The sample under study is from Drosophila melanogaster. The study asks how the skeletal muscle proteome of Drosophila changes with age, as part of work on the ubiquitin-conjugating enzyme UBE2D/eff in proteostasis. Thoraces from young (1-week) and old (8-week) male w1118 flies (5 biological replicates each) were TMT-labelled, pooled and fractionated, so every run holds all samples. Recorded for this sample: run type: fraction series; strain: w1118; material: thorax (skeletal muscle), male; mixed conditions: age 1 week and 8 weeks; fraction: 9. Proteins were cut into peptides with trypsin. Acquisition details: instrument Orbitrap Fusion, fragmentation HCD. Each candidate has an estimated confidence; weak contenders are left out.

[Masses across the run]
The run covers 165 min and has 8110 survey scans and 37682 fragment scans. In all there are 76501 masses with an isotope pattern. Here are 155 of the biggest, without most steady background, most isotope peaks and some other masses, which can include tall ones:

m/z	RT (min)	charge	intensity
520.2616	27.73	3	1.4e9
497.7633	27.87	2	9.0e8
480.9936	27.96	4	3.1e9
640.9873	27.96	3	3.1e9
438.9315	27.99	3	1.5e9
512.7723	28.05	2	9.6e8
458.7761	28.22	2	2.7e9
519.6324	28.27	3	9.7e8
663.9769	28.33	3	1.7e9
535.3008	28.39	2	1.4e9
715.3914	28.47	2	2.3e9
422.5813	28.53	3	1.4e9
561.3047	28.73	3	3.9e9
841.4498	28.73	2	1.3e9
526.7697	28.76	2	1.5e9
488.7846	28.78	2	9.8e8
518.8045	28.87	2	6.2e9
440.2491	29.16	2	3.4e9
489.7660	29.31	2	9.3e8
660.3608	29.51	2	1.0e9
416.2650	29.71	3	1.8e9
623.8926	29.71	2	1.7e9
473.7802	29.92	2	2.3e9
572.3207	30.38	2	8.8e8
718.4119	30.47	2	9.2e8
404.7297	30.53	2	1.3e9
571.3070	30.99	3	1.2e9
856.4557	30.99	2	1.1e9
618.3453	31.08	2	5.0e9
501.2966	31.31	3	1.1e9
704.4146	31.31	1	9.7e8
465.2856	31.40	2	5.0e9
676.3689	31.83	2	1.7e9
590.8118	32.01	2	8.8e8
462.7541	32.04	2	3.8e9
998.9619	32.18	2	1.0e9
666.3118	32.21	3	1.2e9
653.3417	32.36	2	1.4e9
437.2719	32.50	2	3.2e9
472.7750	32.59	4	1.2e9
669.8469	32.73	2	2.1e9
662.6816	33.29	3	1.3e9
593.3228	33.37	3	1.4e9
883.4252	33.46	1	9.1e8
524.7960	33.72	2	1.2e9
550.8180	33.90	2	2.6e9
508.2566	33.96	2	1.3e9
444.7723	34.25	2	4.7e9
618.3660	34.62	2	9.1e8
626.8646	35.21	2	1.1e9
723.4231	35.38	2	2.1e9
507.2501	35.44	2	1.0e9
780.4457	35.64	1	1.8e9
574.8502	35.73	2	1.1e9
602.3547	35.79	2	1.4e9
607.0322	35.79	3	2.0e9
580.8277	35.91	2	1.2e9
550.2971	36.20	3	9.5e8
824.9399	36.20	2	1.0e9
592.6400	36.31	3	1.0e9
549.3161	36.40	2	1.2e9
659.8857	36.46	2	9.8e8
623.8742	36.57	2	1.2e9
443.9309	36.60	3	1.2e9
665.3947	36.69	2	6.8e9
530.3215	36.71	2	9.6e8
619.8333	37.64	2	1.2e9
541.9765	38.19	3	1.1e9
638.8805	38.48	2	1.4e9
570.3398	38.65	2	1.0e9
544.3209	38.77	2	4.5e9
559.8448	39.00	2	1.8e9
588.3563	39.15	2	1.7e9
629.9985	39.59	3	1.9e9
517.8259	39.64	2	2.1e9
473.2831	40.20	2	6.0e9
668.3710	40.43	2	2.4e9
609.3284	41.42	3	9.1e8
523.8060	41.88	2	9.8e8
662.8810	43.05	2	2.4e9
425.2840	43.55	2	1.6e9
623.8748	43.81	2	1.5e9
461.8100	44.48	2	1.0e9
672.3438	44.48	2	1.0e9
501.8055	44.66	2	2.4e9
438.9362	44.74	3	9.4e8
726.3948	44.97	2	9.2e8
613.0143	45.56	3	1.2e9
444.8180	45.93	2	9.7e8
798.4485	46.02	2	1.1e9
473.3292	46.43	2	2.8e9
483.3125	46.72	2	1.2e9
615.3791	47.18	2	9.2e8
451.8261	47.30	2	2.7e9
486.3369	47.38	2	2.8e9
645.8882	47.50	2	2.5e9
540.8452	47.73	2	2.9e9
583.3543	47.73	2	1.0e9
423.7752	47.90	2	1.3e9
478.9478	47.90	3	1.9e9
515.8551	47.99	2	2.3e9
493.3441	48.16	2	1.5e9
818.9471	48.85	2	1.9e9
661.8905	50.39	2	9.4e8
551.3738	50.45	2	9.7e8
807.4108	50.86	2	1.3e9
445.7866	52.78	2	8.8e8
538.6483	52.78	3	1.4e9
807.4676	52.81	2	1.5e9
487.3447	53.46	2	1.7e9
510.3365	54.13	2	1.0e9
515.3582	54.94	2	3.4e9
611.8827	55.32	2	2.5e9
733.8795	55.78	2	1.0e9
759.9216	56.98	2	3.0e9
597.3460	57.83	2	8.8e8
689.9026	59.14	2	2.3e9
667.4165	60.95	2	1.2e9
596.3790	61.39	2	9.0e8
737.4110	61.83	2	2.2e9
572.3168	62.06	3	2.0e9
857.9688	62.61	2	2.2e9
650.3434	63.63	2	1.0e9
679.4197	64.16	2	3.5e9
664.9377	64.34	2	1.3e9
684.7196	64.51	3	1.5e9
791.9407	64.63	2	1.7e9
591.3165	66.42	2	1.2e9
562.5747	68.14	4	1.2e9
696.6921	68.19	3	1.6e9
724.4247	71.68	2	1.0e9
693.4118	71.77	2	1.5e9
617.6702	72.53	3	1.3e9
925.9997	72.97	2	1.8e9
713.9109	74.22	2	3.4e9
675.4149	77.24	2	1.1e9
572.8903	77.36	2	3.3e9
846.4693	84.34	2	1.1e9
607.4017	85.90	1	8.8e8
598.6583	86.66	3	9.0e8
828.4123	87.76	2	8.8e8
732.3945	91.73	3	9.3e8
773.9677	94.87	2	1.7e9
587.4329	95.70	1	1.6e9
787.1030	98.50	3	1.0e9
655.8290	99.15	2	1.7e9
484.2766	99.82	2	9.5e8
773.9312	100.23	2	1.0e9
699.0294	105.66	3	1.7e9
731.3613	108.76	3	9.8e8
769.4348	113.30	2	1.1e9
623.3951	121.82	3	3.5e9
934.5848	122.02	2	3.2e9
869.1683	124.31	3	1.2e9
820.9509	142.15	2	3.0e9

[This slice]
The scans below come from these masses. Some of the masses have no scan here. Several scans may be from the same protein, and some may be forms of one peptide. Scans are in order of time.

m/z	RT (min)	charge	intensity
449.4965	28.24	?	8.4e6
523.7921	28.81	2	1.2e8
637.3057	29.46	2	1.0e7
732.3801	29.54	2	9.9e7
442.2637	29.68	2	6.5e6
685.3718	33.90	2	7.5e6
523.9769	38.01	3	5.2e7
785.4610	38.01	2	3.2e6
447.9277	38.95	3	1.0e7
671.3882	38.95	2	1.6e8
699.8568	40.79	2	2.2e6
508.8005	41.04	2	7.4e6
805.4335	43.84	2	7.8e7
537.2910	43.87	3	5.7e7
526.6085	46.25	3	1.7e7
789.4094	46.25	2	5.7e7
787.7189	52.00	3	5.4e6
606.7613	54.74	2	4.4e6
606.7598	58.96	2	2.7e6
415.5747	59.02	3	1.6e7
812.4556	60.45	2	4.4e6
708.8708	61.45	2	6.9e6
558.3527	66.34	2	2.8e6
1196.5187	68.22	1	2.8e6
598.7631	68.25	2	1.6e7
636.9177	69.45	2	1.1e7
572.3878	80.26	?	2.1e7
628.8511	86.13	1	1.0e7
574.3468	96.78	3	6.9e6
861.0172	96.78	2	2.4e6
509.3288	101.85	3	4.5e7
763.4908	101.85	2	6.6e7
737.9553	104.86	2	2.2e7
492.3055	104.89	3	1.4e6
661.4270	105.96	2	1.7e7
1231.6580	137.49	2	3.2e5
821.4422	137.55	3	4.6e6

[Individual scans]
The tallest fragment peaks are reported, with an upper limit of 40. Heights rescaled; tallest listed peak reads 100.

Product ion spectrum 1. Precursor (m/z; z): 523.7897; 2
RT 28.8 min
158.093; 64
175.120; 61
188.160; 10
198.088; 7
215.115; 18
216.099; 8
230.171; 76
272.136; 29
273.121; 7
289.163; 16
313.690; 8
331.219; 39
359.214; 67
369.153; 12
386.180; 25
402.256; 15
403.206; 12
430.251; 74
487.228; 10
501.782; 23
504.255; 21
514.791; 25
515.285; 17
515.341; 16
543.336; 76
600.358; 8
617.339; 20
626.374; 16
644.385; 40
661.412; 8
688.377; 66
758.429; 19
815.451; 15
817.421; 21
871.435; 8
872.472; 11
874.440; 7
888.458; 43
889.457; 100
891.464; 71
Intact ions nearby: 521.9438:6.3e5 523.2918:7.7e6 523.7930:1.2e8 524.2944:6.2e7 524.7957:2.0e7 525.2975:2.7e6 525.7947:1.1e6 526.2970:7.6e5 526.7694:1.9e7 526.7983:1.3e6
Interpreted peaks:
y1-NH3: 158.093
y1: 175.120
int(TN-H2O): 198.088
y2-NH3: 215.115
int(TN): 216.099
cleaved tag: 230.171
y3-NH3: 272.136
int(TNG): 273.121
y3: 289.163
a1: 331.219
b1: 359.214
y4-NH3: 386.180
a2: 402.256
y4: 403.206
b2: 430.251
y5-NH3: 487.228
y5: 504.255
p-H2O 2+: 514.791
p-NH3 2+: 515.285
a3: 515.341
b3: 543.336
y6: 617.339
b4-H2O: 626.374
b4: 644.385
y7: 688.377
b5: 758.429
b6: 815.451
b7: 872.472
ID: [+229.1629]-EALTNGGR
Match confidence: 90%
Protein: Trifunctional purine biosynthetic protein adenosine-3 (Gart, P00967)

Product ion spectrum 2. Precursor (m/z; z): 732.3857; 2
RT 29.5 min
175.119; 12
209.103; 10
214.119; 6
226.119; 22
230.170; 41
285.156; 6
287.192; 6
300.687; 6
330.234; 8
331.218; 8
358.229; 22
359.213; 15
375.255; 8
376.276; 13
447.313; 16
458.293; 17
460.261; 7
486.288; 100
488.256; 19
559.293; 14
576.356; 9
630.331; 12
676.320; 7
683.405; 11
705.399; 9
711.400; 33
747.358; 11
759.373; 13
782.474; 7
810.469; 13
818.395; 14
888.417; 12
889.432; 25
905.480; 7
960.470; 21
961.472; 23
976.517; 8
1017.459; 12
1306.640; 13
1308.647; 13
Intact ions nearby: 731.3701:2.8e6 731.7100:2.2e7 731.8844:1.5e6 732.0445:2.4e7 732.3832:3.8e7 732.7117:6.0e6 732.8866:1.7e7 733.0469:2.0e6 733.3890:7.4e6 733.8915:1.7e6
Interpreted peaks:
cleaved tag: 230.170
a1: 331.218
b1: 359.213
y1: 376.276
y2: 447.313
a2: 460.261
b2: 488.256
b3: 559.293
y3: 576.356
b4: 630.331
y4: 705.399
b5: 759.373
b6: 888.417
y6: 905.480
y7: 976.517
b7: 1017.459
ID: [+229.1629]-EEAAEEEAK[+229.1629]
Match confidence: 99%
Protein: Eukaryotic translation initiation factor 5B (eIF5B, Q9NJH7)
Looks chimeric with: [+229.1629]-GAQPQVQGTHAAAAAANNMR [z=3] - y1 175.119, b2 358.229, b3 486.288, y6 676.320, b5 711.400, y7 747.358, b6 810.469, y8 818.395, y9 889.432, y10 960.470

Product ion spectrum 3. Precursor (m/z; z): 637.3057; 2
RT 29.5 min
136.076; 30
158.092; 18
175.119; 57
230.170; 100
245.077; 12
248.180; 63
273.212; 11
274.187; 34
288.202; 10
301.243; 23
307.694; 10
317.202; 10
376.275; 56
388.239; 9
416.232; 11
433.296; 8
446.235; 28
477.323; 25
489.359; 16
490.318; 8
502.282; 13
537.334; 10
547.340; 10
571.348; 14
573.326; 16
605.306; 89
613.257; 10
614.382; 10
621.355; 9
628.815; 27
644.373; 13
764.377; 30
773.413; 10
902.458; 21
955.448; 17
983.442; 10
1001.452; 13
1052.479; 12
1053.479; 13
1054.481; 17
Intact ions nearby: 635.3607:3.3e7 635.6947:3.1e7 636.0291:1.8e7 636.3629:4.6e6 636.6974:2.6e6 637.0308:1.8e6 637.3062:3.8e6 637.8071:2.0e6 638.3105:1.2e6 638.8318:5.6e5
Interpreted peaks:
y1-NH3: 158.092
y1: 175.119
cleaved tag: 230.170
b1: 317.202
b2: 388.239
y4-CH4SO: 446.235
b3: 502.282
p-CH4SO 2+: 605.306
b5: 764.377
ID: [+229.1629]-SANFDSTM[+15.9949]R
Match confidence: 99%
Protein: No-mechanoreceptor potential A long isoform (nompA, Q9BMD5)

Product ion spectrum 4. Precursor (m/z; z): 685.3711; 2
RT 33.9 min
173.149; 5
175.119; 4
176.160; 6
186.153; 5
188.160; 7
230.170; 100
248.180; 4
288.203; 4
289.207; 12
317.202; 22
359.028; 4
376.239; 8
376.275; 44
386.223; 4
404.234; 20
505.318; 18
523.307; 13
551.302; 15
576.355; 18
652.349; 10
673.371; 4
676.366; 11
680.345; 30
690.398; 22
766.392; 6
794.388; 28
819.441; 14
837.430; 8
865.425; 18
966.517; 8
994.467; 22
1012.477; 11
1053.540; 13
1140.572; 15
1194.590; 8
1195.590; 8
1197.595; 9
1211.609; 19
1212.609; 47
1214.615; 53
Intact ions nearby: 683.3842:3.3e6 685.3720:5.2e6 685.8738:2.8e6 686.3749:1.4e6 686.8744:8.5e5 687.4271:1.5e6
Interpreted peaks:
cleaved tag: 230.170
a1: 289.207
b1: 317.202
a2: 376.239
y1: 376.275
b2-H2O: 386.223
b2: 404.234
y2: 505.318
a3: 523.307
b3: 551.302
y3: 576.355
y4-H2O: 673.371
p-H2O 2+: 676.366
a5: 766.392
b5: 794.388
y5: 819.441
a6: 837.430
b6: 865.425
y6: 966.517
b7: 994.467
y7: 1053.540
ID: [+229.1629]-SSFQDAEK[+229.1629]
Match confidence: 90%
Protein: Fife, isoform D (Fife, M9PE32)

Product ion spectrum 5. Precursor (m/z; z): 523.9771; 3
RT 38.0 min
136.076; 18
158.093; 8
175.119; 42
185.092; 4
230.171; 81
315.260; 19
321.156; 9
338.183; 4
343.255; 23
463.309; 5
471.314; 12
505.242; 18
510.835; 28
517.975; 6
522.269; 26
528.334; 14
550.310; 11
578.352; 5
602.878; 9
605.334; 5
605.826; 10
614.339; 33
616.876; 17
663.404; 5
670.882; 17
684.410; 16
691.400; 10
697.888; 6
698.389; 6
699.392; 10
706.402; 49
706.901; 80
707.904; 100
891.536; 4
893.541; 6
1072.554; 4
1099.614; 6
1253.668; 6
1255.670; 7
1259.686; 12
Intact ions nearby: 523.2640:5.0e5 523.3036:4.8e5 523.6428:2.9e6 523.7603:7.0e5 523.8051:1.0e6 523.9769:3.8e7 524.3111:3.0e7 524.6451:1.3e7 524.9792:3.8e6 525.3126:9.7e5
Interpreted peaks:
Y immonium: 136.076
y1-NH3: 158.093
y1: 175.119
cleaved tag: 230.171
a1: 315.260
y2-NH3: 321.156
y2: 338.183
b1: 343.255
b2: 471.314
y4-NH3: 505.242
p-H2O 3+: 517.975
y4: 522.269
b3: 528.334
y7 2+: 550.310
int(GYK[+229.1629]): 578.352
y8-H2O 2+: 605.334
y8-NH3 2+: 605.826
y8 2+: 614.339
b7 2+: 616.876
a4: 663.404
b4: 691.400
y7: 1099.614
ID: [+229.1629]-IQGYK[+229.1629]PSYR
Match confidence: 99%
Protein: LD23856p (FBgn 33734, Q7K4T8)

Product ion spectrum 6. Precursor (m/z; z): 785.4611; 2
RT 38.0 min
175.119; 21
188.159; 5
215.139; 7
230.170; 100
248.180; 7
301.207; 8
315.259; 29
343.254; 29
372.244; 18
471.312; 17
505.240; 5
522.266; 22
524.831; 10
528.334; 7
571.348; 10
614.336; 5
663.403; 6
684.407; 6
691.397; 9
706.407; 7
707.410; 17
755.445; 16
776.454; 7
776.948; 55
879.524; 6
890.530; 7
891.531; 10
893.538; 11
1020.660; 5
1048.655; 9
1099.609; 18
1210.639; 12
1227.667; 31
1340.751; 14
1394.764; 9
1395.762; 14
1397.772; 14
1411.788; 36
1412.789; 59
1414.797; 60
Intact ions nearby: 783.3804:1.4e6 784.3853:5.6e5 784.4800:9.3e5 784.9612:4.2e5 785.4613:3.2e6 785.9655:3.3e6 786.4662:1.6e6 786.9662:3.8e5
Same neutral mass as scan 5, at another charge and at about the same time. Shared peaks include that scan's b1, b2, b3, b4, y1, y4, y7 and y8 2+.
Interpreted peaks:
y1: 175.119
cleaved tag: 230.170
a1: 315.259
b1: 343.254
b2: 471.312
y4-NH3: 505.240
y4: 522.266
b5 2+: 524.831
b3: 528.334
y8 2+: 614.336
a4: 663.403
b4: 691.397
int(QGYK[+229.1629]): 706.407
p-H2O 2+: 776.454
p-NH3 2+: 776.948
y5: 879.524
a5: 1020.660
b5: 1048.655
y7: 1099.609
y8-NH3: 1210.639
y8: 1227.667
ID: [+229.1629]-IQGYK[+229.1629]PSYR
Match confidence: 99%
Protein: LD23856p (FBgn 33734, Q7K4T8)

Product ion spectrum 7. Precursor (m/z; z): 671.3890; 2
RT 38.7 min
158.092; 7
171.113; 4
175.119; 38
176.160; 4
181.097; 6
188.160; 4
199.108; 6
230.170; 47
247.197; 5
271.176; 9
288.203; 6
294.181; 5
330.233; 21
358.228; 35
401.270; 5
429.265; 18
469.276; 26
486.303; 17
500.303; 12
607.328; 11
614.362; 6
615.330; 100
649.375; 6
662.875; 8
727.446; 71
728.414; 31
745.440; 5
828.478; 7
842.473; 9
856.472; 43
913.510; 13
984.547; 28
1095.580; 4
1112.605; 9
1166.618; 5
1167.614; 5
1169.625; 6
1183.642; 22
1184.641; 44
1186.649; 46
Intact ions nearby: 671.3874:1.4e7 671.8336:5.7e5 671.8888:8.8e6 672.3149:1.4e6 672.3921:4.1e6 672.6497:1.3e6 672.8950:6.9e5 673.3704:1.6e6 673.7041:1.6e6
Interpreted peaks:
y1-NH3: 158.092
int(PT-CO): 171.113
y1: 175.119
int(PT-H2O): 181.097
int(PT): 199.108
cleaved tag: 230.170
y2-NH3: 271.176
y2: 288.203
a1: 330.233
b1: 358.228
a2: 401.270
b2: 429.265
y4-NH3: 469.276
y4: 486.303
b3: 500.303
y5: 614.362
b4: 615.330
p-NH3 2+: 662.875
y6: 727.446
b5: 728.414
a6: 828.478
y7: 842.473
b6: 856.472
y8: 913.510
y9: 984.547
ID: [+229.1629]-QAADIQPTLR
Match confidence: 99%
Protein: GH26015p (Dmel\CG8888, Q7K3N4)

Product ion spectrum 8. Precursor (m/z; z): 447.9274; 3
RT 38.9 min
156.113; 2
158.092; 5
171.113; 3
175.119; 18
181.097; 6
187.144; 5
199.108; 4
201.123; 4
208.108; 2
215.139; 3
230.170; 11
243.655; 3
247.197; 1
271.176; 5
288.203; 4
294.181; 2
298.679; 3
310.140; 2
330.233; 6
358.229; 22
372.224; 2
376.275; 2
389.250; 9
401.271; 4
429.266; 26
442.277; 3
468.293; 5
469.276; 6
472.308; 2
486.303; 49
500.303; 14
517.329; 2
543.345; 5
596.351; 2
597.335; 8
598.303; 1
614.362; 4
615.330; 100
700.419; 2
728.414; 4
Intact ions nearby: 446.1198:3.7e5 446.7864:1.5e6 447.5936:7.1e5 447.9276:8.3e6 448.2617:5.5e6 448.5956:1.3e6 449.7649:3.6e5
The same neutral mass as scan 7, in a different charge state and at about the same time. Shared peaks include that scan's b2, b3, b4, b5, y1, y2, y4 and y5.
Interpreted peaks:
y1-NH3: 158.092
int(PT-CO): 171.113
y1: 175.119
int(PT-H2O): 181.097
int(TL-CO): 187.144
int(PT): 199.108
int(TL): 215.139
cleaved tag: 230.170
y4 2+: 243.655
y2-NH3: 271.176
y2: 288.203
y5-H2O 2+: 298.679
a1: 330.233
b1: 358.229
y3-NH3: 372.224
y3: 389.250
a2: 401.271
b2: 429.266
y4-H2O: 468.293
y4-NH3: 469.276
a3: 472.308
y4: 486.303
b3: 500.303
y5-H2O: 596.351
y5-NH3: 597.335
b4-NH3: 598.303
y5: 614.362
b4: 615.330
a5: 700.419
b5: 728.414
ID: [+229.1629]-QAADIQPTLR
Match confidence: 99%
Protein: GH26015p (Dmel\CG8888, Q7K3N4)

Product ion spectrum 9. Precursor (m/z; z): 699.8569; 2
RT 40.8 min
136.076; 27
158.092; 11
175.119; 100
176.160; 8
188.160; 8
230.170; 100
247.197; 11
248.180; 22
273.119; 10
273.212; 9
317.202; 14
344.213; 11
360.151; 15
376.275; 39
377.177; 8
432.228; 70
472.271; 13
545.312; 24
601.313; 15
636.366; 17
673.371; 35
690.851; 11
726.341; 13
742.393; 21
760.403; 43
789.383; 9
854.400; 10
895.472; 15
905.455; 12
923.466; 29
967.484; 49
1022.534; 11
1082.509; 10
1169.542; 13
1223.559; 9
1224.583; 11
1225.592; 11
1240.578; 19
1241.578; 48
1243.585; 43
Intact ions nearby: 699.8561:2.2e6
Interpreted peaks:
Y immonium: 136.076
y1-NH3: 158.092
y1: 175.119
cleaved tag: 230.170
y2-NH3: 273.119
b1: 317.202
y3-NH3: 360.151
y3: 377.177
b2: 432.228
b3: 545.312
b4: 673.371
p-H2O 2+: 690.851
y6: 726.341
b5-H2O: 742.393
b5: 760.403
y7: 854.400
a6: 895.472
b6-H2O: 905.455
b6: 923.466
y8: 967.484
b7: 1022.534
y9: 1082.509
b9: 1224.583
b9 isotope: 1225.592
ID: [+229.1629]-SDLQSYVSDR
Match confidence: 99%
Protein: Peroxisomal targeting signal 1 receptor (Pex5, O46085)

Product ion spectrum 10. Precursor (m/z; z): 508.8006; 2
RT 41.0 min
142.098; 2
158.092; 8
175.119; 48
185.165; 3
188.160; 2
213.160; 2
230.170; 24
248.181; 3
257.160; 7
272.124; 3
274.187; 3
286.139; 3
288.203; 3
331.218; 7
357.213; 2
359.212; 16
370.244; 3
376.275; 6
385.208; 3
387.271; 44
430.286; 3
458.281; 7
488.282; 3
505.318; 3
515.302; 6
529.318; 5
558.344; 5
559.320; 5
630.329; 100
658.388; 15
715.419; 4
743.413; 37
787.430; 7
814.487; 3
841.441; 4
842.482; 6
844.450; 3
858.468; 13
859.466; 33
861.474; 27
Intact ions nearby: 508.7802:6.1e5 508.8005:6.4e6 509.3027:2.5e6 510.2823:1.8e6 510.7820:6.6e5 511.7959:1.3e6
Interpreted peaks:
y1-NH3: 158.092
y1: 175.119
int(LV-CO): 185.165
int(LV): 213.160
cleaved tag: 230.170
y2-NH3: 257.160
int(VGD): 272.124
y2: 274.187
int(GDL): 286.139
a1: 331.218
b1: 359.212
y3-NH3: 370.244
int(VGDL): 385.208
y3: 387.271
a2: 430.286
b2: 458.281
b3: 515.302
y5: 559.320
b4: 630.329
y6: 658.388
a5: 715.419
b5: 743.413
a6: 814.487
b6: 842.482
ID: [+229.1629]-EVGDLVR
Match confidence: 99%
Protein: Ras suppressor protein 1 (ics, Q9V428)

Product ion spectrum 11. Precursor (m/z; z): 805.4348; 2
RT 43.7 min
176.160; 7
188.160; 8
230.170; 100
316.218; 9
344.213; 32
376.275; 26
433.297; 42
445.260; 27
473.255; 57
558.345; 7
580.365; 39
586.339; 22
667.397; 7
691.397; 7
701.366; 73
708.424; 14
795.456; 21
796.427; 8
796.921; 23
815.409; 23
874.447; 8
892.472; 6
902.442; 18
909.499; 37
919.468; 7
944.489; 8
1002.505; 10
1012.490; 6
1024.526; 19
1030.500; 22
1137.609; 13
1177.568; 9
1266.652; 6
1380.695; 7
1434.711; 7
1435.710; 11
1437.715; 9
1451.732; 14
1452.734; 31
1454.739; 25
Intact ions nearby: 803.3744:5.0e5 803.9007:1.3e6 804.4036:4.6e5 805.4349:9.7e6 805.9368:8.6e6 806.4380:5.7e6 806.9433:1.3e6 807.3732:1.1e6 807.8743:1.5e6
Interpreted peaks:
cleaved tag: 230.170
a1: 316.218
b1: 344.213
y1: 376.275
y2: 433.297
a2: 445.260
b2: 473.255
a3: 558.345
y3: 580.365
b3: 586.339
y4-NH3: 691.397
b4: 701.366
y4: 708.424
y5: 795.456
p-H2O 2+: 796.427
p-NH3 2+: 796.921
b5: 815.409
a6: 874.447
y6-NH3: 892.472
b6: 902.442
y6: 909.499
a7: 1002.505
b7-H2O: 1012.490
y7: 1024.526
b7: 1030.500
y8: 1137.609
b8: 1177.568
y9: 1266.652
ID: [+229.1629]-NELDNSQFGK[+229.1629]
Match confidence: 99%
Protein: Carnitine O-Acetyl-Transferase, isoform A (CRAT, Q9VI16)

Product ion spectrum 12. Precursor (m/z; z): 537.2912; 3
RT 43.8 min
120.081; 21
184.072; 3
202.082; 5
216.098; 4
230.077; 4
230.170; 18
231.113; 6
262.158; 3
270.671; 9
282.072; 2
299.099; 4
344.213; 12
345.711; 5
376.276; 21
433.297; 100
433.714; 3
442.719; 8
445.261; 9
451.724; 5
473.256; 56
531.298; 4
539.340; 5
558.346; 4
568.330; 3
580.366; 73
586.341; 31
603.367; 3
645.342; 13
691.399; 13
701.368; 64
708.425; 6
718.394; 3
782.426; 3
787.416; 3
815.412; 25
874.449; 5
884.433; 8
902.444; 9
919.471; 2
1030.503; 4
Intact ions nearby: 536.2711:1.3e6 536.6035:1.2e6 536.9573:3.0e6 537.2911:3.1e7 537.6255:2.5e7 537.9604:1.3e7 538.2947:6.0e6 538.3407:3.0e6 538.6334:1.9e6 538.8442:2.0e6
The same neutral mass as scan 11, at another charge and at about the same time. Shared peaks include that scan's b4, b5, b6, b7, y1, y2, y3 and y4.
Interpreted peaks:
F immonium: 120.081
int(NS-H2O): 184.072
int(NS): 202.082
int(SQ): 216.098
int(DN): 230.077
cleaved tag: 230.170
b1: 344.213
y1: 376.276
y2: 433.297
a2: 445.261
b2: 473.256
a3: 558.346
b3-H2O: 568.330
y3: 580.366
b3: 586.341
y4-NH3: 691.399
b4: 701.368
y4: 708.425
a5: 787.416
b5: 815.412
a6: 874.449
b6-H2O: 884.433
b6: 902.444
b7: 1030.503
ID: [+229.1629]-NELDNSQFGK[+229.1629]
Match confidence: 99%
Protein: Carnitine O-Acetyl-Transferase, isoform A (CRAT, Q9VI16)

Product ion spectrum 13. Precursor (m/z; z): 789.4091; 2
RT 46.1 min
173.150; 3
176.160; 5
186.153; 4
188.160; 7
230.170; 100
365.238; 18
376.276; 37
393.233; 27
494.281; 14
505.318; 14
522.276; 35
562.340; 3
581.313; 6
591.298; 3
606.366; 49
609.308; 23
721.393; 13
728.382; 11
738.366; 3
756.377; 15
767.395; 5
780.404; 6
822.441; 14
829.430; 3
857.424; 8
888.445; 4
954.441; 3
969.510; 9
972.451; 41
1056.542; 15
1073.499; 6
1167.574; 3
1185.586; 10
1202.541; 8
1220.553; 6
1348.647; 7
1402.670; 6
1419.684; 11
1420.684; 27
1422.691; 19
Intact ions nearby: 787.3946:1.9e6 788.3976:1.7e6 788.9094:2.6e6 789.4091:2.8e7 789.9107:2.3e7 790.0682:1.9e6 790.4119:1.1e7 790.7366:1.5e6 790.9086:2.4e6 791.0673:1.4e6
Interpreted peaks:
cleaved tag: 230.170
a1: 365.238
y1: 376.276
b1: 393.233
a2: 494.281
y2: 505.318
b2: 522.276
a3: 581.313
b3-H2O: 591.298
y3: 606.366
b3: 609.308
y4: 721.393
a4: 728.382
b4-H2O: 738.366
b4: 756.377
p-H2O 2+: 780.404
y5: 822.441
a5: 829.430
b5: 857.424
b6-H2O: 954.441
y6: 969.510
b6: 972.451
y7: 1056.542
b7: 1073.499
y8-H2O: 1167.574
y8: 1185.586
b8: 1202.541
ID: [+229.1629]-YESFTDTEK[+229.1629]
Match confidence: 99%
Protein: Trifunctional purine biosynthetic protein adenosine-3 (Gart, P00967)

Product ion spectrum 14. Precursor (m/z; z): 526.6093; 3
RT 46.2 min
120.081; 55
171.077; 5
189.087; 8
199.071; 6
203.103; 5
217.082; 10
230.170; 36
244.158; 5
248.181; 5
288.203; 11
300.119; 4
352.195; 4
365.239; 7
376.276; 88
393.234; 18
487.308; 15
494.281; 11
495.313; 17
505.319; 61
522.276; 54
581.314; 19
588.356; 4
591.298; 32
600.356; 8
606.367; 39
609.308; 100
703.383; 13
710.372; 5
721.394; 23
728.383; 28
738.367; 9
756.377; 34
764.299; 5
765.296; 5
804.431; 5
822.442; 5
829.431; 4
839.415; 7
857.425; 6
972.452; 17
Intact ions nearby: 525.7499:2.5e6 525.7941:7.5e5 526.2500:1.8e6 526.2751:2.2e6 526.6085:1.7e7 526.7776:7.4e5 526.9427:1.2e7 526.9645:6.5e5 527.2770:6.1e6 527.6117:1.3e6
The same neutral mass as scan 13, in a different charge state and at about the same time. Shared peaks include that scan's b4, b5, b6, y1, y2, y3, y4 and y5.
Interpreted peaks:
F immonium: 120.081
int(ES-CO): 189.087
int(ES-H2O): 199.071
int(ES): 217.082
cleaved tag: 230.170
y2-H2O 2+: 244.158
y4-H2O 2+: 352.195
a1: 365.239
y1: 376.276
b1: 393.234
y2-H2O: 487.308
a2: 494.281
y2: 505.319
b2: 522.276
a3: 581.314
y3-H2O: 588.356
b3-H2O: 591.298
y3: 606.367
b3: 609.308
y4-H2O: 703.383
y4: 721.394
a4: 728.383
b4-H2O: 738.367
b4: 756.377
y5-H2O: 804.431
y5: 822.442
a5: 829.431
b5-H2O: 839.415
b5: 857.425
b6: 972.452
ID: [+229.1629]-YESFTDTEK[+229.1629]
Match confidence: 99%
Protein: Trifunctional purine biosynthetic protein adenosine-3 (Gart, P00967)

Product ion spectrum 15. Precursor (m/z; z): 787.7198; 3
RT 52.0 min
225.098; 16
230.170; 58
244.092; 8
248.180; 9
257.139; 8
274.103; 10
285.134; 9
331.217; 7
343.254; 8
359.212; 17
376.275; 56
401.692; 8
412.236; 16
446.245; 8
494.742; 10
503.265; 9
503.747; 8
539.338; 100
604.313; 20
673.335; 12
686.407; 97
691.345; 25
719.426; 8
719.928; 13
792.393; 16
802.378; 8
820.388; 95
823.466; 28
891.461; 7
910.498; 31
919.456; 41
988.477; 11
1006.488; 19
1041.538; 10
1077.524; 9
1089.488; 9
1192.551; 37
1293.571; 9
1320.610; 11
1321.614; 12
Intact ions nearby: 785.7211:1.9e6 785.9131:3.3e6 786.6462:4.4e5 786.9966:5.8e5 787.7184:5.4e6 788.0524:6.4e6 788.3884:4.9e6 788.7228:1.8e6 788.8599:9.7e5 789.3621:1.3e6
Interpreted peaks:
int(SH): 225.098
cleaved tag: 230.170
int(DQ): 244.092
int(HF-CO): 257.139
int(SAD): 274.103
int(HF): 285.134
a1: 331.217
b1: 359.212
y1: 376.275
y4 2+: 412.236
b2: 446.245
b3: 503.265
y2: 539.338
b4: 604.313
b5-H2O: 673.335
y3: 686.407
b5: 691.345
a6: 792.393
b6-H2O: 802.378
b6: 820.388
y4: 823.466
a7: 891.461
y5: 910.498
b7: 919.456
b8-H2O: 988.477
b8: 1006.488
y6: 1041.538
b9: 1077.524
b10: 1192.551
b11: 1320.610
b11 isotope: 1321.614
ID: [+229.1629]-ESGTSEVSADQMSHFYK[+229.1629]
Match confidence: 99%
Protein: COA8 family protein CG14806, mitochondrial (coa8, Q9W549)

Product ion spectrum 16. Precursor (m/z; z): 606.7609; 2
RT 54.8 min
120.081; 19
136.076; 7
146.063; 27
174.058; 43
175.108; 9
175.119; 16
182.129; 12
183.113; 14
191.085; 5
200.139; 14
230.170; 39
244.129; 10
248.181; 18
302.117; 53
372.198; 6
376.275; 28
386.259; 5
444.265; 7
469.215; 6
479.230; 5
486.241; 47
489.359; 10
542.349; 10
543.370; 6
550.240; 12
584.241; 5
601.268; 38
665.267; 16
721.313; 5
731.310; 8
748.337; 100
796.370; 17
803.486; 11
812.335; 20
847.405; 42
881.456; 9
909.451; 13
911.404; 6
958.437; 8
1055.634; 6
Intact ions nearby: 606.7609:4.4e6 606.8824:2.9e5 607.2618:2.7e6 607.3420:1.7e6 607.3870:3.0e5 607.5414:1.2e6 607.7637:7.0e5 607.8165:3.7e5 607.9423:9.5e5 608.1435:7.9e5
Interpreted peaks:
F immonium: 120.081
a1: 146.063
b1: 174.058
y1: 175.119
b2: 302.117
y3-CH4SO: 372.198
y4-CH4SO: 486.241
y4: 550.240
y5-CH4SO: 601.268
y5: 665.267
y6-CH4SO: 748.337
y6: 812.335
y7-CH4SO: 847.405
y7: 911.404
ID: [+42.0106]-MQVFDNNM[+15.9949]R
Match confidence: 99%
Protein: GH26015p (Dmel\CG8888, Q7K3N4)

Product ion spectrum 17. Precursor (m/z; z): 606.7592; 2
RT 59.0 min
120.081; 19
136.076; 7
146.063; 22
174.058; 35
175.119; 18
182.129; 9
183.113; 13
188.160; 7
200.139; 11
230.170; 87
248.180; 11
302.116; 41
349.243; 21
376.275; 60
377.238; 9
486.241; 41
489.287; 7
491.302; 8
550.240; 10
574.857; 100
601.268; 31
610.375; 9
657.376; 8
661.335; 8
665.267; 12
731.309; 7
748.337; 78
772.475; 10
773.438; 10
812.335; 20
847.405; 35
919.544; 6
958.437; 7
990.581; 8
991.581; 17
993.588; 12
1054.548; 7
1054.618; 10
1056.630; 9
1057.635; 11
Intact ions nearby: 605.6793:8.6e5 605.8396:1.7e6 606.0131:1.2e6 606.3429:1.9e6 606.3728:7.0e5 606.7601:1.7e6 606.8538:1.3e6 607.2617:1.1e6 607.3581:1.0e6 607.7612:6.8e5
Same precursor as scan 16, but 4 min later. Recurring here: scan 16's b1, b2, y1, y4, y5 and y6.
Interpreted peaks:
F immonium: 120.081
a1: 146.063
b1: 174.058
y1: 175.119
b2: 302.116
y4-CH4SO: 486.241
y4: 550.240
y5-CH4SO: 601.268
y5: 665.267
y6-CH4SO: 748.337
y6: 812.335
y7-CH4SO: 847.405
ID: [+42.0106]-MQVFDNNM[+15.9949]R
Match confidence: 99%
Protein: GH26015p (Dmel\CG8888, Q7K3N4)

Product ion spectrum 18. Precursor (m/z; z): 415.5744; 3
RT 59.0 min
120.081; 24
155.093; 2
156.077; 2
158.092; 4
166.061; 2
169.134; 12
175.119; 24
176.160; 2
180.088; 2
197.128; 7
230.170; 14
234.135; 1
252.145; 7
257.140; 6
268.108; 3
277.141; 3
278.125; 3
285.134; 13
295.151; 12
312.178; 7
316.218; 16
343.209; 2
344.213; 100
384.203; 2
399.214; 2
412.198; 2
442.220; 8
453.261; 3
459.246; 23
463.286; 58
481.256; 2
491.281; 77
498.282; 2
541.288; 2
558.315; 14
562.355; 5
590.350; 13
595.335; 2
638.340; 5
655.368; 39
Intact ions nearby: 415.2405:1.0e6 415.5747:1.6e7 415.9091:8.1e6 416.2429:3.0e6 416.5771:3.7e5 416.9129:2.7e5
Interpreted peaks:
F immonium: 120.081
y1-NH3: 158.092
int(VP-CO): 169.134
y1: 175.119
int(VP): 197.128
cleaved tag: 230.170
int(FH-CO): 257.140
int(FH): 285.134
y2-NH3: 295.151
y2: 312.178
a1: 316.218
b1: 344.213
int(VFH): 384.203
y3-NH3: 442.220
y3: 459.246
a2: 463.286
int(PVFH): 481.256
b2: 491.281
y4-NH3: 541.288
y4: 558.315
a3: 562.355
b3: 590.350
y5-NH3: 638.340
y5: 655.368
ID: [+229.1629]-NFVPVFHR
Match confidence: 99%
Protein: Lethal(2) giant larvae protein (l(2)gl, P08111)

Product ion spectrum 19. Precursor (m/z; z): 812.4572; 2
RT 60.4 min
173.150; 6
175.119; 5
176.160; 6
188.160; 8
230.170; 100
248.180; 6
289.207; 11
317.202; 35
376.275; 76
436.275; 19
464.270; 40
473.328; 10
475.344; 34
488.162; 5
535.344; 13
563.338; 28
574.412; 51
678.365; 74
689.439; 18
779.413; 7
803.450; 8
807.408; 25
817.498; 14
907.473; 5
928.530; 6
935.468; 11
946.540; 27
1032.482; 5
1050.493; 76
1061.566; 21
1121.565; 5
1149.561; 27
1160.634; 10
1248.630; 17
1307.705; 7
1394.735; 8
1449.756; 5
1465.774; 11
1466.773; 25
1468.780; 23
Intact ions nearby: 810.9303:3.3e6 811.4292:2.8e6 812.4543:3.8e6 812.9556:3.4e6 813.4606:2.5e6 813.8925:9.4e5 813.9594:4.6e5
Interpreted peaks:
cleaved tag: 230.170
a1: 289.207
b1: 317.202
y1: 376.275
a2: 436.275
b2: 464.270
y2: 475.344
int(DEQD): 488.162
a3: 535.344
b3: 563.338
y3: 574.412
b4: 678.365
y4: 689.439
a5: 779.413
p-H2O 2+: 803.450
b5: 807.408
y5: 817.498
a6: 907.473
y6-H2O: 928.530
b6: 935.468
y6: 946.540
b7-H2O: 1032.482
b7: 1050.493
y7: 1061.566
a8: 1121.565
b8: 1149.561
y8: 1160.634
b9: 1248.630
y9: 1307.705
ID: [+229.1629]-SFVDEQDVVK[+229.1629]
Match confidence: 99%
Protein: AP-3 complex subunit beta (rb-RA, A0A0C5K8A6)

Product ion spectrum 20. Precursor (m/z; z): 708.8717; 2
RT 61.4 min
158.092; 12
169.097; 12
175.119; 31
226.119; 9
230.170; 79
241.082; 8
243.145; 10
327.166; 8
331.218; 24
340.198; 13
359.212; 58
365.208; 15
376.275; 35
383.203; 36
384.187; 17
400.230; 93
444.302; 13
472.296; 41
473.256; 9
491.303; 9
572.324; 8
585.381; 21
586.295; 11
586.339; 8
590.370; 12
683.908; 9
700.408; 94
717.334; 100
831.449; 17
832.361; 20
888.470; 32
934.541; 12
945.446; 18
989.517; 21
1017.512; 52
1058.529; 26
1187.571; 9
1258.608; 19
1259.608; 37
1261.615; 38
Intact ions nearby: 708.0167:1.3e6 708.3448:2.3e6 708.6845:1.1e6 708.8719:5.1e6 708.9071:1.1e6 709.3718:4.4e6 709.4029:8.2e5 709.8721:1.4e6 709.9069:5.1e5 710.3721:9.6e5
Interpreted peaks:
y1-NH3: 158.092
int(PA): 169.097
y1: 175.119
int(PAG): 226.119
cleaved tag: 230.170
a1: 331.218
b1: 359.212
y4-NH3: 383.203
y4: 400.230
a2: 444.302
b2: 472.296
b3: 585.381
y6: 586.295
b4: 700.408
y7: 717.334
b5: 831.449
y8: 832.361
b6: 888.470
y9: 945.446
a7: 989.517
b7: 1017.512
y10: 1058.529
ID: [+229.1629]-ELLDMGEPAGR
Match confidence: 99%
Protein: Probable cytochrome P450 311a1 (Cyp311a1, Q9VYQ7)

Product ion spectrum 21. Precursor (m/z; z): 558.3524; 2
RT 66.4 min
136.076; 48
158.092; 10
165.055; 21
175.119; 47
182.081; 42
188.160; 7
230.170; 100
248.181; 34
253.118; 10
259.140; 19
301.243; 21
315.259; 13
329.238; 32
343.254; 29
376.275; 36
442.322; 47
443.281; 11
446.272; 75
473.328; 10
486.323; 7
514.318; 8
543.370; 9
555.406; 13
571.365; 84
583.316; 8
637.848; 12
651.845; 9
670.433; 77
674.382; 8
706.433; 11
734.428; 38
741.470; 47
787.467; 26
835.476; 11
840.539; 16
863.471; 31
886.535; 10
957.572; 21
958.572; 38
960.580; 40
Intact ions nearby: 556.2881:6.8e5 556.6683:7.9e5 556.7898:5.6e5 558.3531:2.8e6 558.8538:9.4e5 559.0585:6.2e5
Interpreted peaks:
y1-NH3: 158.092
y1: 175.119
cleaved tag: 230.170
y2-NH3: 259.140
a1: 301.243
b1: 329.238
b2: 442.322
y4: 446.272
b3: 555.406
b4: 670.433
y6: 674.382
b5: 741.470
y7: 787.467
b6: 840.539
ID: [+229.1629]-VLIDAVTR
Match confidence: 99%
Protein: GH26015p (Dmel\CG8888, Q7K3N4)

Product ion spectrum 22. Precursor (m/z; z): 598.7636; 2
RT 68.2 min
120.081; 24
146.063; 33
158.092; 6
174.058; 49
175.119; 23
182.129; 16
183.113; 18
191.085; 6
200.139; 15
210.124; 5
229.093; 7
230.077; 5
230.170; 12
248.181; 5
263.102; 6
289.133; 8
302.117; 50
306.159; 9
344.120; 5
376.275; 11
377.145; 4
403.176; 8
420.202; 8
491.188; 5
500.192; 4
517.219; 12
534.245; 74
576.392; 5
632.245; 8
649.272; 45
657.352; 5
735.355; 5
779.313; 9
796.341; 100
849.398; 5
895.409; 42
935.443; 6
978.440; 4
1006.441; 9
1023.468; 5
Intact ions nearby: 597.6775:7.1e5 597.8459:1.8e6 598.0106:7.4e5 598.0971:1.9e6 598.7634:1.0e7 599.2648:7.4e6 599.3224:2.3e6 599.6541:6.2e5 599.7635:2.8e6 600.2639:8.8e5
Compared with scan 17, the neutral mass is about 15.99 Da lighter. Shared peaks include scan 17's b1, b2 and y1. Shifted by that mass: that scan's y4 to 534.245, y5 to 649.272, y6 to 796.341.
Interpreted peaks:
F immonium: 120.081
a1: 146.063
y1-NH3: 158.092
b1: 174.058
y1: 175.119
int(NN): 229.093
int(DN): 230.077
int(FD): 263.102
y2-NH3: 289.133
b2: 302.117
y2: 306.159
int(DNN): 344.120
int(FDN): 377.145
y3-NH3: 403.176
y3: 420.202
int(FDNN): 491.188
y4-NH3: 517.219
y4: 534.245
y5-NH3: 632.245
y5: 649.272
y6-NH3: 779.313
y6: 796.341
y7: 895.409
y8-NH3: 1006.441
y8: 1023.468
ID: [+42.0106]-MQVFDNNMR
Match confidence: 99%
Protein: GH26015p (Dmel\CG8888, Q7K3N4)

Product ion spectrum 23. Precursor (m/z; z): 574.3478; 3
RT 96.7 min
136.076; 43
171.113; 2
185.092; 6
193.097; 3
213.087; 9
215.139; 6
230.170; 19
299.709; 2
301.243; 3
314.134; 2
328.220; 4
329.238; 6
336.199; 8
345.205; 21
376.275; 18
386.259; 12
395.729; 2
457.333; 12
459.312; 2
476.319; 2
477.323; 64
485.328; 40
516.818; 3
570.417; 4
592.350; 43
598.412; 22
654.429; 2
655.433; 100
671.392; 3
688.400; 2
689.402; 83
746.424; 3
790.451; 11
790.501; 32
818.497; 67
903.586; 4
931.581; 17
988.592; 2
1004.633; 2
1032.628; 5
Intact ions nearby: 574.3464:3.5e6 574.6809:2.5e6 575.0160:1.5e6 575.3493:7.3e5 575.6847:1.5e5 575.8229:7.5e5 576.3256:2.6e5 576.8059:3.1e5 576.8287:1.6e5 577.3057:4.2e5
Interpreted peaks:
Y immonium: 136.076
int(IG): 171.113
int(PD-CO): 185.092
int(PD): 213.087
int(LT): 215.139
cleaved tag: 230.170
a1: 301.243
int(TPD): 314.134
b1: 329.238
y4-H2O 2+: 336.199
y4 2+: 345.205
y1: 376.275
b2: 386.259
y5 2+: 395.729
a3: 457.333
y2-H2O: 459.312
y2: 477.323
b3: 485.328
a4: 570.417
y3: 592.350
b4: 598.412
b5: 655.433
y4-H2O: 671.392
y4: 689.402
y5: 790.451
a6: 790.501
b6: 818.497
a7: 903.586
b7: 931.581
a8: 1004.633
b8: 1032.628
ID: [+229.1629]-VGVIGYLTPDTK[+229.1629]
Match confidence: 99%
Protein: 5'-nucleotidase (veil, Q7K0L5)

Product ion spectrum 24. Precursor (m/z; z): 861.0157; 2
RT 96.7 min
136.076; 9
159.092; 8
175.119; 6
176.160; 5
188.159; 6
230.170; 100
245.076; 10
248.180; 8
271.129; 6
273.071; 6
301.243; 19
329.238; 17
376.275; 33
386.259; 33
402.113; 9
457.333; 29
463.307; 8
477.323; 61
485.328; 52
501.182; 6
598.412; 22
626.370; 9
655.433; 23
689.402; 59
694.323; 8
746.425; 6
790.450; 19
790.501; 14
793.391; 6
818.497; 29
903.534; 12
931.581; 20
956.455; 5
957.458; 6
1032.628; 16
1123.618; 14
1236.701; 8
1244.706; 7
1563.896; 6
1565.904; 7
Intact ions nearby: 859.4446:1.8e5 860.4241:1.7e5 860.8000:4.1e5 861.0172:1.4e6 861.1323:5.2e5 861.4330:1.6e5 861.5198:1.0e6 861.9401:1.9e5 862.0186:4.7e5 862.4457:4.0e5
Same neutral mass as scan 23, in a different charge state and at about the same time. Recurring here: that scan's b5, b6, b7, b8, y1, y2, y4 and y5.
Interpreted peaks:
Y immonium: 136.076
cleaved tag: 230.170
a1: 301.243
b1: 329.238
y1: 376.275
b2: 386.259
a3: 457.333
y2: 477.323
b3: 485.328
b4: 598.412
b5: 655.433
y4: 689.402
y5: 790.450
a6: 790.501
b6: 818.497
y6: 903.534
b7: 931.581
b8: 1032.628
y8: 1123.618
y9: 1236.701
b10: 1244.706
ID: [+229.1629]-VGVIGYLTPDTK[+229.1629]
Match confidence: 99%
Protein: 5'-nucleotidase (veil, Q7K0L5)

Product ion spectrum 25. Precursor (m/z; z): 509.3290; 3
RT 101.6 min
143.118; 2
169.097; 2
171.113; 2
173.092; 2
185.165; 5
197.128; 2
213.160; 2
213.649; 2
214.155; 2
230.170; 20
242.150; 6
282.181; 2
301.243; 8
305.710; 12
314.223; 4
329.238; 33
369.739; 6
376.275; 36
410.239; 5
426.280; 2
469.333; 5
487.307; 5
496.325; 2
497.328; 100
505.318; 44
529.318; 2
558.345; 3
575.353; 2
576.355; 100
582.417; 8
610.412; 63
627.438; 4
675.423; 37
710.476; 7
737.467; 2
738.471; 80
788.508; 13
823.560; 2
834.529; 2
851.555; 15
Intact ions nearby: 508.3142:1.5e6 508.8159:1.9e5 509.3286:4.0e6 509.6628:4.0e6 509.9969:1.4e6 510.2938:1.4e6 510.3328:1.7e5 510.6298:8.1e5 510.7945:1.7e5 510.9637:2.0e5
Interpreted peaks:
int(VA-CO): 143.118
int(PA): 169.097
int(VA): 171.113
int(LV-CO): 185.165
int(LV): 213.160
int(LQ-CO): 214.155
cleaved tag: 230.170
int(LQ): 242.150
int(PAL): 282.181
a1: 301.243
b1: 329.238
y1: 376.275
int(PALQ): 410.239
a3: 469.333
y2-H2O: 487.307
b3: 497.328
y2: 505.318
y3-H2O: 558.345
y3: 576.355
a4: 582.417
b4: 610.412
y4: 675.423
a5: 710.476
b5: 738.471
y5: 788.508
a6: 823.560
b6-NH3: 834.529
b6: 851.555
ID: [+229.1629]-VPALQLVAEK[+229.1629]
Match confidence: 99%
Protein: Glutathione S transferase O3 (GstO3, Q9VSL2)

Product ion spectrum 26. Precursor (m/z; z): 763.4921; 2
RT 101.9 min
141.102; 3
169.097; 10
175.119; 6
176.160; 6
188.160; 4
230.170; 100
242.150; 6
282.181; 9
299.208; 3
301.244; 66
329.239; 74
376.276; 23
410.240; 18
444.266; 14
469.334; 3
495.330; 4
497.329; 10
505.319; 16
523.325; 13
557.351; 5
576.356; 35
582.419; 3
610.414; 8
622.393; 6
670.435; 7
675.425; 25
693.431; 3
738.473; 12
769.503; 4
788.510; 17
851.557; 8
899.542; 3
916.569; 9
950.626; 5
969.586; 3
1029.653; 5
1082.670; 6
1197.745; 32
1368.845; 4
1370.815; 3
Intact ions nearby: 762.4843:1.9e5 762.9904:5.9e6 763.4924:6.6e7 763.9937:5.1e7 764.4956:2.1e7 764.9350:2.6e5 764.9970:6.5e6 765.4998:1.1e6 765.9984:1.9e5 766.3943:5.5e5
Same neutral mass as scan 25, in a different charge state and at about the same time. Recurring here: scan 25's b4, b5, b6, y1, y2, y3, y4 and y5.
Interpreted peaks:
int(PA-CO): 141.102
int(PA): 169.097
cleaved tag: 230.170
int(LQ): 242.150
int(PAL): 282.181
a1: 301.244
b1: 329.239
y1: 376.276
int(PALQ): 410.240
a3: 469.334
b3: 497.329
y2: 505.319
int(PALQL): 523.325
y3: 576.356
a4: 582.419
b4: 610.414
int(PALQLV): 622.393
y4: 675.425
b5: 738.473
y5: 788.510
b6: 851.557
y6-NH3: 899.542
y6: 916.569
b7: 950.626
y7: 1029.653
y8-H2O: 1082.670
y9: 1197.745
ID: [+229.1629]-VPALQLVAEK[+229.1629]
Match confidence: 99%
Protein: Glutathione S transferase O3 (GstO3, Q9VSL2)

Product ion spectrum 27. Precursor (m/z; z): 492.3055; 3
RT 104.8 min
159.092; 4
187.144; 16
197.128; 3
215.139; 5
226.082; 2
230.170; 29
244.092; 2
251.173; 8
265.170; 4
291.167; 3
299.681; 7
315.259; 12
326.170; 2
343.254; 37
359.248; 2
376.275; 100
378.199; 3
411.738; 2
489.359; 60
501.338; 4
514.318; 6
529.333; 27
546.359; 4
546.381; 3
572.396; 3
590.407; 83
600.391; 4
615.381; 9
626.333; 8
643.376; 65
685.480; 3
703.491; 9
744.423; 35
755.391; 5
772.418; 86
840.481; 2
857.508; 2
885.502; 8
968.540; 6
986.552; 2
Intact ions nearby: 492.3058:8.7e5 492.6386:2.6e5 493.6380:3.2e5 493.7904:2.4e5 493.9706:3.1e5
Interpreted peaks:
W immonium: 159.092
int(LT-CO): 187.144
int(LT-H2O): 197.128
int(LT): 215.139
int(NE-H2O): 226.082
cleaved tag: 230.170
int(NE): 244.092
a1: 315.259
b1: 343.254
y1-NH3: 359.248
y1: 376.275
y2: 489.359
a2: 501.338
b2: 529.333
y3-H2O: 572.396
y3: 590.407
a3: 615.381
b3: 643.376
y4-H2O: 685.480
y4: 703.491
a4: 744.423
b4-NH3: 755.391
b4: 772.418
a5: 857.508
b5: 885.502
b6-H2O: 968.540
b6: 986.552
ID: [+229.1629]-LWNELTIK[+229.1629]
Match confidence: 99%
Protein: 26S proteasome non-ATPase regulatory subunit 13 (Rpn9, Q7KMP8)

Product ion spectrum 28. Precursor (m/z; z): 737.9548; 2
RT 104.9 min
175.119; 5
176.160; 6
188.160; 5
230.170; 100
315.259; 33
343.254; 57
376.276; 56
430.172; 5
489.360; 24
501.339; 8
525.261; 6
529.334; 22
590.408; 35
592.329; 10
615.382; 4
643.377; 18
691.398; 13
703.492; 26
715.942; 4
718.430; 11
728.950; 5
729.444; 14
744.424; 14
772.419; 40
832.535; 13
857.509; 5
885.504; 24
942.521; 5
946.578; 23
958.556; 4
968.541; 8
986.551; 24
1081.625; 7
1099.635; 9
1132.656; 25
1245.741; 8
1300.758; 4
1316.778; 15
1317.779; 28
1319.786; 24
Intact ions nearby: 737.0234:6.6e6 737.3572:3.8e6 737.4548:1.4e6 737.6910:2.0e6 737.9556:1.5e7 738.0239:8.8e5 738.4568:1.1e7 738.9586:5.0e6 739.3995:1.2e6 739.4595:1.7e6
The same neutral mass as scan 27, at another charge and at about the same time. Recurring here: that scan's b3, b4, b5, b6, y1, y2, y3 and y4.
Interpreted peaks:
cleaved tag: 230.170
a1: 315.259
b1: 343.254
y1: 376.276
int(WNE): 430.172
y2: 489.360
a2: 501.339
b2: 529.334
y3: 590.408
a3: 615.382
b3: 643.377
y4: 703.492
p-H2O 2+: 728.950
p-NH3 2+: 729.444
a4: 744.424
b4: 772.419
y5: 832.535
a5: 857.509
b5: 885.504
y6: 946.578
a6: 958.556
b6-H2O: 968.541
b6: 986.551
b7-H2O: 1081.625
b7: 1099.635
y7: 1132.656
ID: [+229.1629]-LWNELTIK[+229.1629]
Match confidence: 99%
Protein: 26S proteasome non-ATPase regulatory subunit 13 (Rpn9, Q7KMP8)

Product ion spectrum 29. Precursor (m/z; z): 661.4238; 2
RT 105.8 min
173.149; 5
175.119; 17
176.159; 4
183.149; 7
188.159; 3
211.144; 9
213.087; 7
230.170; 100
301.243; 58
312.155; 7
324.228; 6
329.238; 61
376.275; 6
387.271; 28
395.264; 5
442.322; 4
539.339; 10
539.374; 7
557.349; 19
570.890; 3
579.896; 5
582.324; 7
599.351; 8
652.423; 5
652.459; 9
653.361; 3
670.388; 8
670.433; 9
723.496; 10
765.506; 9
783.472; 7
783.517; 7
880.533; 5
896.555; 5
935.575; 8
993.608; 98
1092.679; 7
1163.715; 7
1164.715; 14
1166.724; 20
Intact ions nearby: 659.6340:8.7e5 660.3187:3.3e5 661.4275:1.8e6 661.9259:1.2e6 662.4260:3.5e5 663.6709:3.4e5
Interpreted peaks:
y1: 175.119
int(PL-CO): 183.149
int(PL): 211.144
int(PD): 213.087
cleaved tag: 230.170
a1: 301.243
int(PDV): 312.155
int(PLI): 324.228
b1: 329.238
y3: 387.271
int(PLIA): 395.264
b3: 539.374
y5-NH3: 582.324
y5: 599.351
p-H2O 2+: 652.423
b4: 652.459
y6-NH3: 653.361
y6: 670.388
b5: 723.496
y7: 783.472
y8: 896.555
b7: 935.575
y9: 993.608
ID: [+229.1629]-VPLIAPDVLR
Match confidence: 99%
Protein: AP-3 complex subunit beta (rb-RA, A0A0C5K8A6)

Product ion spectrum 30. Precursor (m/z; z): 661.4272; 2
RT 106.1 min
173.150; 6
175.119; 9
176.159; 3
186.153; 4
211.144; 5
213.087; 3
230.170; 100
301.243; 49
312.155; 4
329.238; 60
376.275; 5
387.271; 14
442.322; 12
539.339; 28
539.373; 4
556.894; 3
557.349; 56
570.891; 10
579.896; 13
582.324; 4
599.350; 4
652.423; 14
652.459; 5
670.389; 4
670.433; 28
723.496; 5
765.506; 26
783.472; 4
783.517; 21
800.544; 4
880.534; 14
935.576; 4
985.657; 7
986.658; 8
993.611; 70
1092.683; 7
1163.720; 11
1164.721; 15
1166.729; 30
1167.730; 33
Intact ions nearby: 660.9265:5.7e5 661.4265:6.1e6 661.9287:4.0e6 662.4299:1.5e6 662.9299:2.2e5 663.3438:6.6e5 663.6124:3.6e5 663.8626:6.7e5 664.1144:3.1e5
The same precursor as scan 29 and at about the same time. The peaks in common include that scan's b5, b7, y1, y3, y5, y6, y7 and y9.
Interpreted peaks:
y1: 175.119
cleaved tag: 230.170
a1: 301.243
int(PDV): 312.155
b1: 329.238
y3: 387.271
b3: 539.373
y5-NH3: 582.324
y5: 599.350
p-H2O 2+: 652.423
b4: 652.459
y6: 670.389
b5: 723.496
y7: 783.472
b7: 935.576
y9: 993.611
ID: [+229.1629]-VPLIAPDVLR
Match confidence: 90%
Competing matches: [+229.1629]-VLPIAPDVLR (5%)
The peaks leave doubt about the order of one residue pair.
Protein: AP-3 complex subunit beta (rb-RA, A0A0C5K8A6)

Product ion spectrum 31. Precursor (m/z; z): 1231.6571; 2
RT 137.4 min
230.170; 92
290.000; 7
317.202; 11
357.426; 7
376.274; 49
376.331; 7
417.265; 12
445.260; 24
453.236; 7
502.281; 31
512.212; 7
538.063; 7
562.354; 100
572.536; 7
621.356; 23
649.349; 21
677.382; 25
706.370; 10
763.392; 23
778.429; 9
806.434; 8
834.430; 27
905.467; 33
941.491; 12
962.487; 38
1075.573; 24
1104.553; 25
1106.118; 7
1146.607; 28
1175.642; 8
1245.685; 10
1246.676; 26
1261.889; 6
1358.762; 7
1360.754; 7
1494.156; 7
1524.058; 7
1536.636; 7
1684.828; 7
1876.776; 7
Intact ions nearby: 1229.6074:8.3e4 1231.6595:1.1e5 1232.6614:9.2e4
Interpreted peaks:
cleaved tag: 230.170
b1: 317.202
y1: 376.274
a3: 417.265
b3: 445.260
b4: 502.281
y2: 562.354
a5: 621.356
b5: 649.349
y3: 677.382
b6: 706.370
b7: 763.392
y4: 778.429
y12-NH3 2+: 806.434
b8: 834.430
b9: 905.467
y5: 941.491
b10: 962.487
b11: 1075.573
y6: 1104.553
b12: 1146.607
b13: 1245.685
b14: 1358.762
ID: [+229.1629]-SGAGFGGAAGLAVLYYTDWK[+229.1629]
Match confidence: 99%
Protein: GEO11443p1 (UQCR-6.4, Q500Y7)

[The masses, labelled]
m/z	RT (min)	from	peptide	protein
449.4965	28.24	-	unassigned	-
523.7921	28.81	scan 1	[+229.1629]-EALTNGGR	Gart
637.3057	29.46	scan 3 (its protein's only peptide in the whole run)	[+229.1629]-SANFDSTM[+15.9949]R	nompA (rests on one peptide)
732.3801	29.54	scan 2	[+229.1629]-EEAAEEEAK[+229.1629]	eIF5B
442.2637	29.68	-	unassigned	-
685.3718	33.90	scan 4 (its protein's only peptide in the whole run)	[+229.1629]-SSFQDAEK[+229.1629]	Fife (rests on one peptide)
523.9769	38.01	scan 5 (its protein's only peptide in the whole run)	[+229.1629]-IQGYK[+229.1629]PSYR	LD23856p (Q7K4T8) (rests on one peptide)
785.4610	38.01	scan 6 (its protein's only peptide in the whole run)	[+229.1629]-IQGYK[+229.1629]PSYR	LD23856p (Q7K4T8) (rests on one peptide)
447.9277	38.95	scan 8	[+229.1629]-QAADIQPTLR	GH26015p (Q7K3N4)
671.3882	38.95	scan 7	[+229.1629]-QAADIQPTLR	GH26015p (Q7K3N4)
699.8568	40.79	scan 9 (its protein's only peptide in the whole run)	[+229.1629]-SDLQSYVSDR	Pex5 (rests on one peptide)
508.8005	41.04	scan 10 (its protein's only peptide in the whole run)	[+229.1629]-EVGDLVR	ics (rests on one peptide)
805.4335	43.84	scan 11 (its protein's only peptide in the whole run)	[+229.1629]-NELDNSQFGK[+229.1629]	CRAT (rests on one peptide)
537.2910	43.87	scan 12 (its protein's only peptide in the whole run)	[+229.1629]-NELDNSQFGK[+229.1629]	CRAT (rests on one peptide)
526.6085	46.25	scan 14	[+229.1629]-YESFTDTEK[+229.1629]	Gart
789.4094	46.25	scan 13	[+229.1629]-YESFTDTEK[+229.1629]	Gart
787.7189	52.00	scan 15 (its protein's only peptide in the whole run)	[+229.1629]-ESGTSEVSADQMSHFYK[+229.1629]	coa8 (rests on one peptide)
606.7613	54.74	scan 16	[+42.0106]-MQVFDNNM[+15.9949]R	GH26015p (Q7K3N4)
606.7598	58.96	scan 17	[+42.0106]-MQVFDNNM[+15.9949]R	GH26015p (Q7K3N4)
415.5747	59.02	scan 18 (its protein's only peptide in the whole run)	[+229.1629]-NFVPVFHR	l(2)gl (rests on one peptide)
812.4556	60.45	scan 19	[+229.1629]-SFVDEQDVVK[+229.1629]	rb-RA
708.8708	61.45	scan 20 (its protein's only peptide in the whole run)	[+229.1629]-ELLDMGEPAGR	Cyp311a1 (rests on one peptide)
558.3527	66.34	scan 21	[+229.1629]-VLIDAVTR	GH26015p (Q7K3N4)
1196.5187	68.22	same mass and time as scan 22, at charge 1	[+42.0106]-MQVFDNNMR	GH26015p (Q7K3N4)
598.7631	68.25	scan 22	[+42.0106]-MQVFDNNMR	GH26015p (Q7K3N4)
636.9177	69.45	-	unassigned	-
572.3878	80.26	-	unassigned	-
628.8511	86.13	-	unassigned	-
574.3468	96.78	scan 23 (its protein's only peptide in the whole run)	[+229.1629]-VGVIGYLTPDTK[+229.1629]	veil (rests on one peptide)
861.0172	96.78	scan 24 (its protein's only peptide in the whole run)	[+229.1629]-VGVIGYLTPDTK[+229.1629]	veil (rests on one peptide)
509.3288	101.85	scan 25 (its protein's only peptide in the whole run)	[+229.1629]-VPALQLVAEK[+229.1629]	GstO3 (rests on one peptide)
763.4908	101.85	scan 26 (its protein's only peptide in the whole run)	[+229.1629]-VPALQLVAEK[+229.1629]	GstO3 (rests on one peptide)
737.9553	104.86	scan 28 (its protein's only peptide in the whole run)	[+229.1629]-LWNELTIK[+229.1629]	Rpn9 (rests on one peptide)
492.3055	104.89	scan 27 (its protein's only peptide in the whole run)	[+229.1629]-LWNELTIK[+229.1629]	Rpn9 (rests on one peptide)
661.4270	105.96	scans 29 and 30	[+229.1629]-VPLIAPDVLR	rb-RA
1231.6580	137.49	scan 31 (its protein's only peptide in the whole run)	[+229.1629]-SGAGFGGAAGLAVLYYTDWK[+229.1629]	UQCR-6.4 (rests on one peptide)
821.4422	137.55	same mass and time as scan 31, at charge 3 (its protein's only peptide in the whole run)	[+229.1629]-SGAGFGGAAGLAVLYYTDWK[+229.1629]	UQCR-6.4 (rests on one peptide)

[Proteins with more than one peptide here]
- Scans 1, 13 and 14: 2 peptides of Trifunctional purine biosynthetic protein adenosine-3 (Gart, P00967). These scans cover residues 127-135 and 382-389 of its 1353 residues.
- Scans 7, 8, 16, 17, 21 and 22: 3 peptides of GH26015p (Dmel\CG8888, Q7K3N4). These scans cover residues 1-9 and 330-347 of its 388 residues.
- Scans 19, 29 and 30: 2 peptides of AP-3 complex subunit beta (rb-RA, A0A0C5K8A6). These scans cover residues 546-555 and 560-569 of its 1178 residues.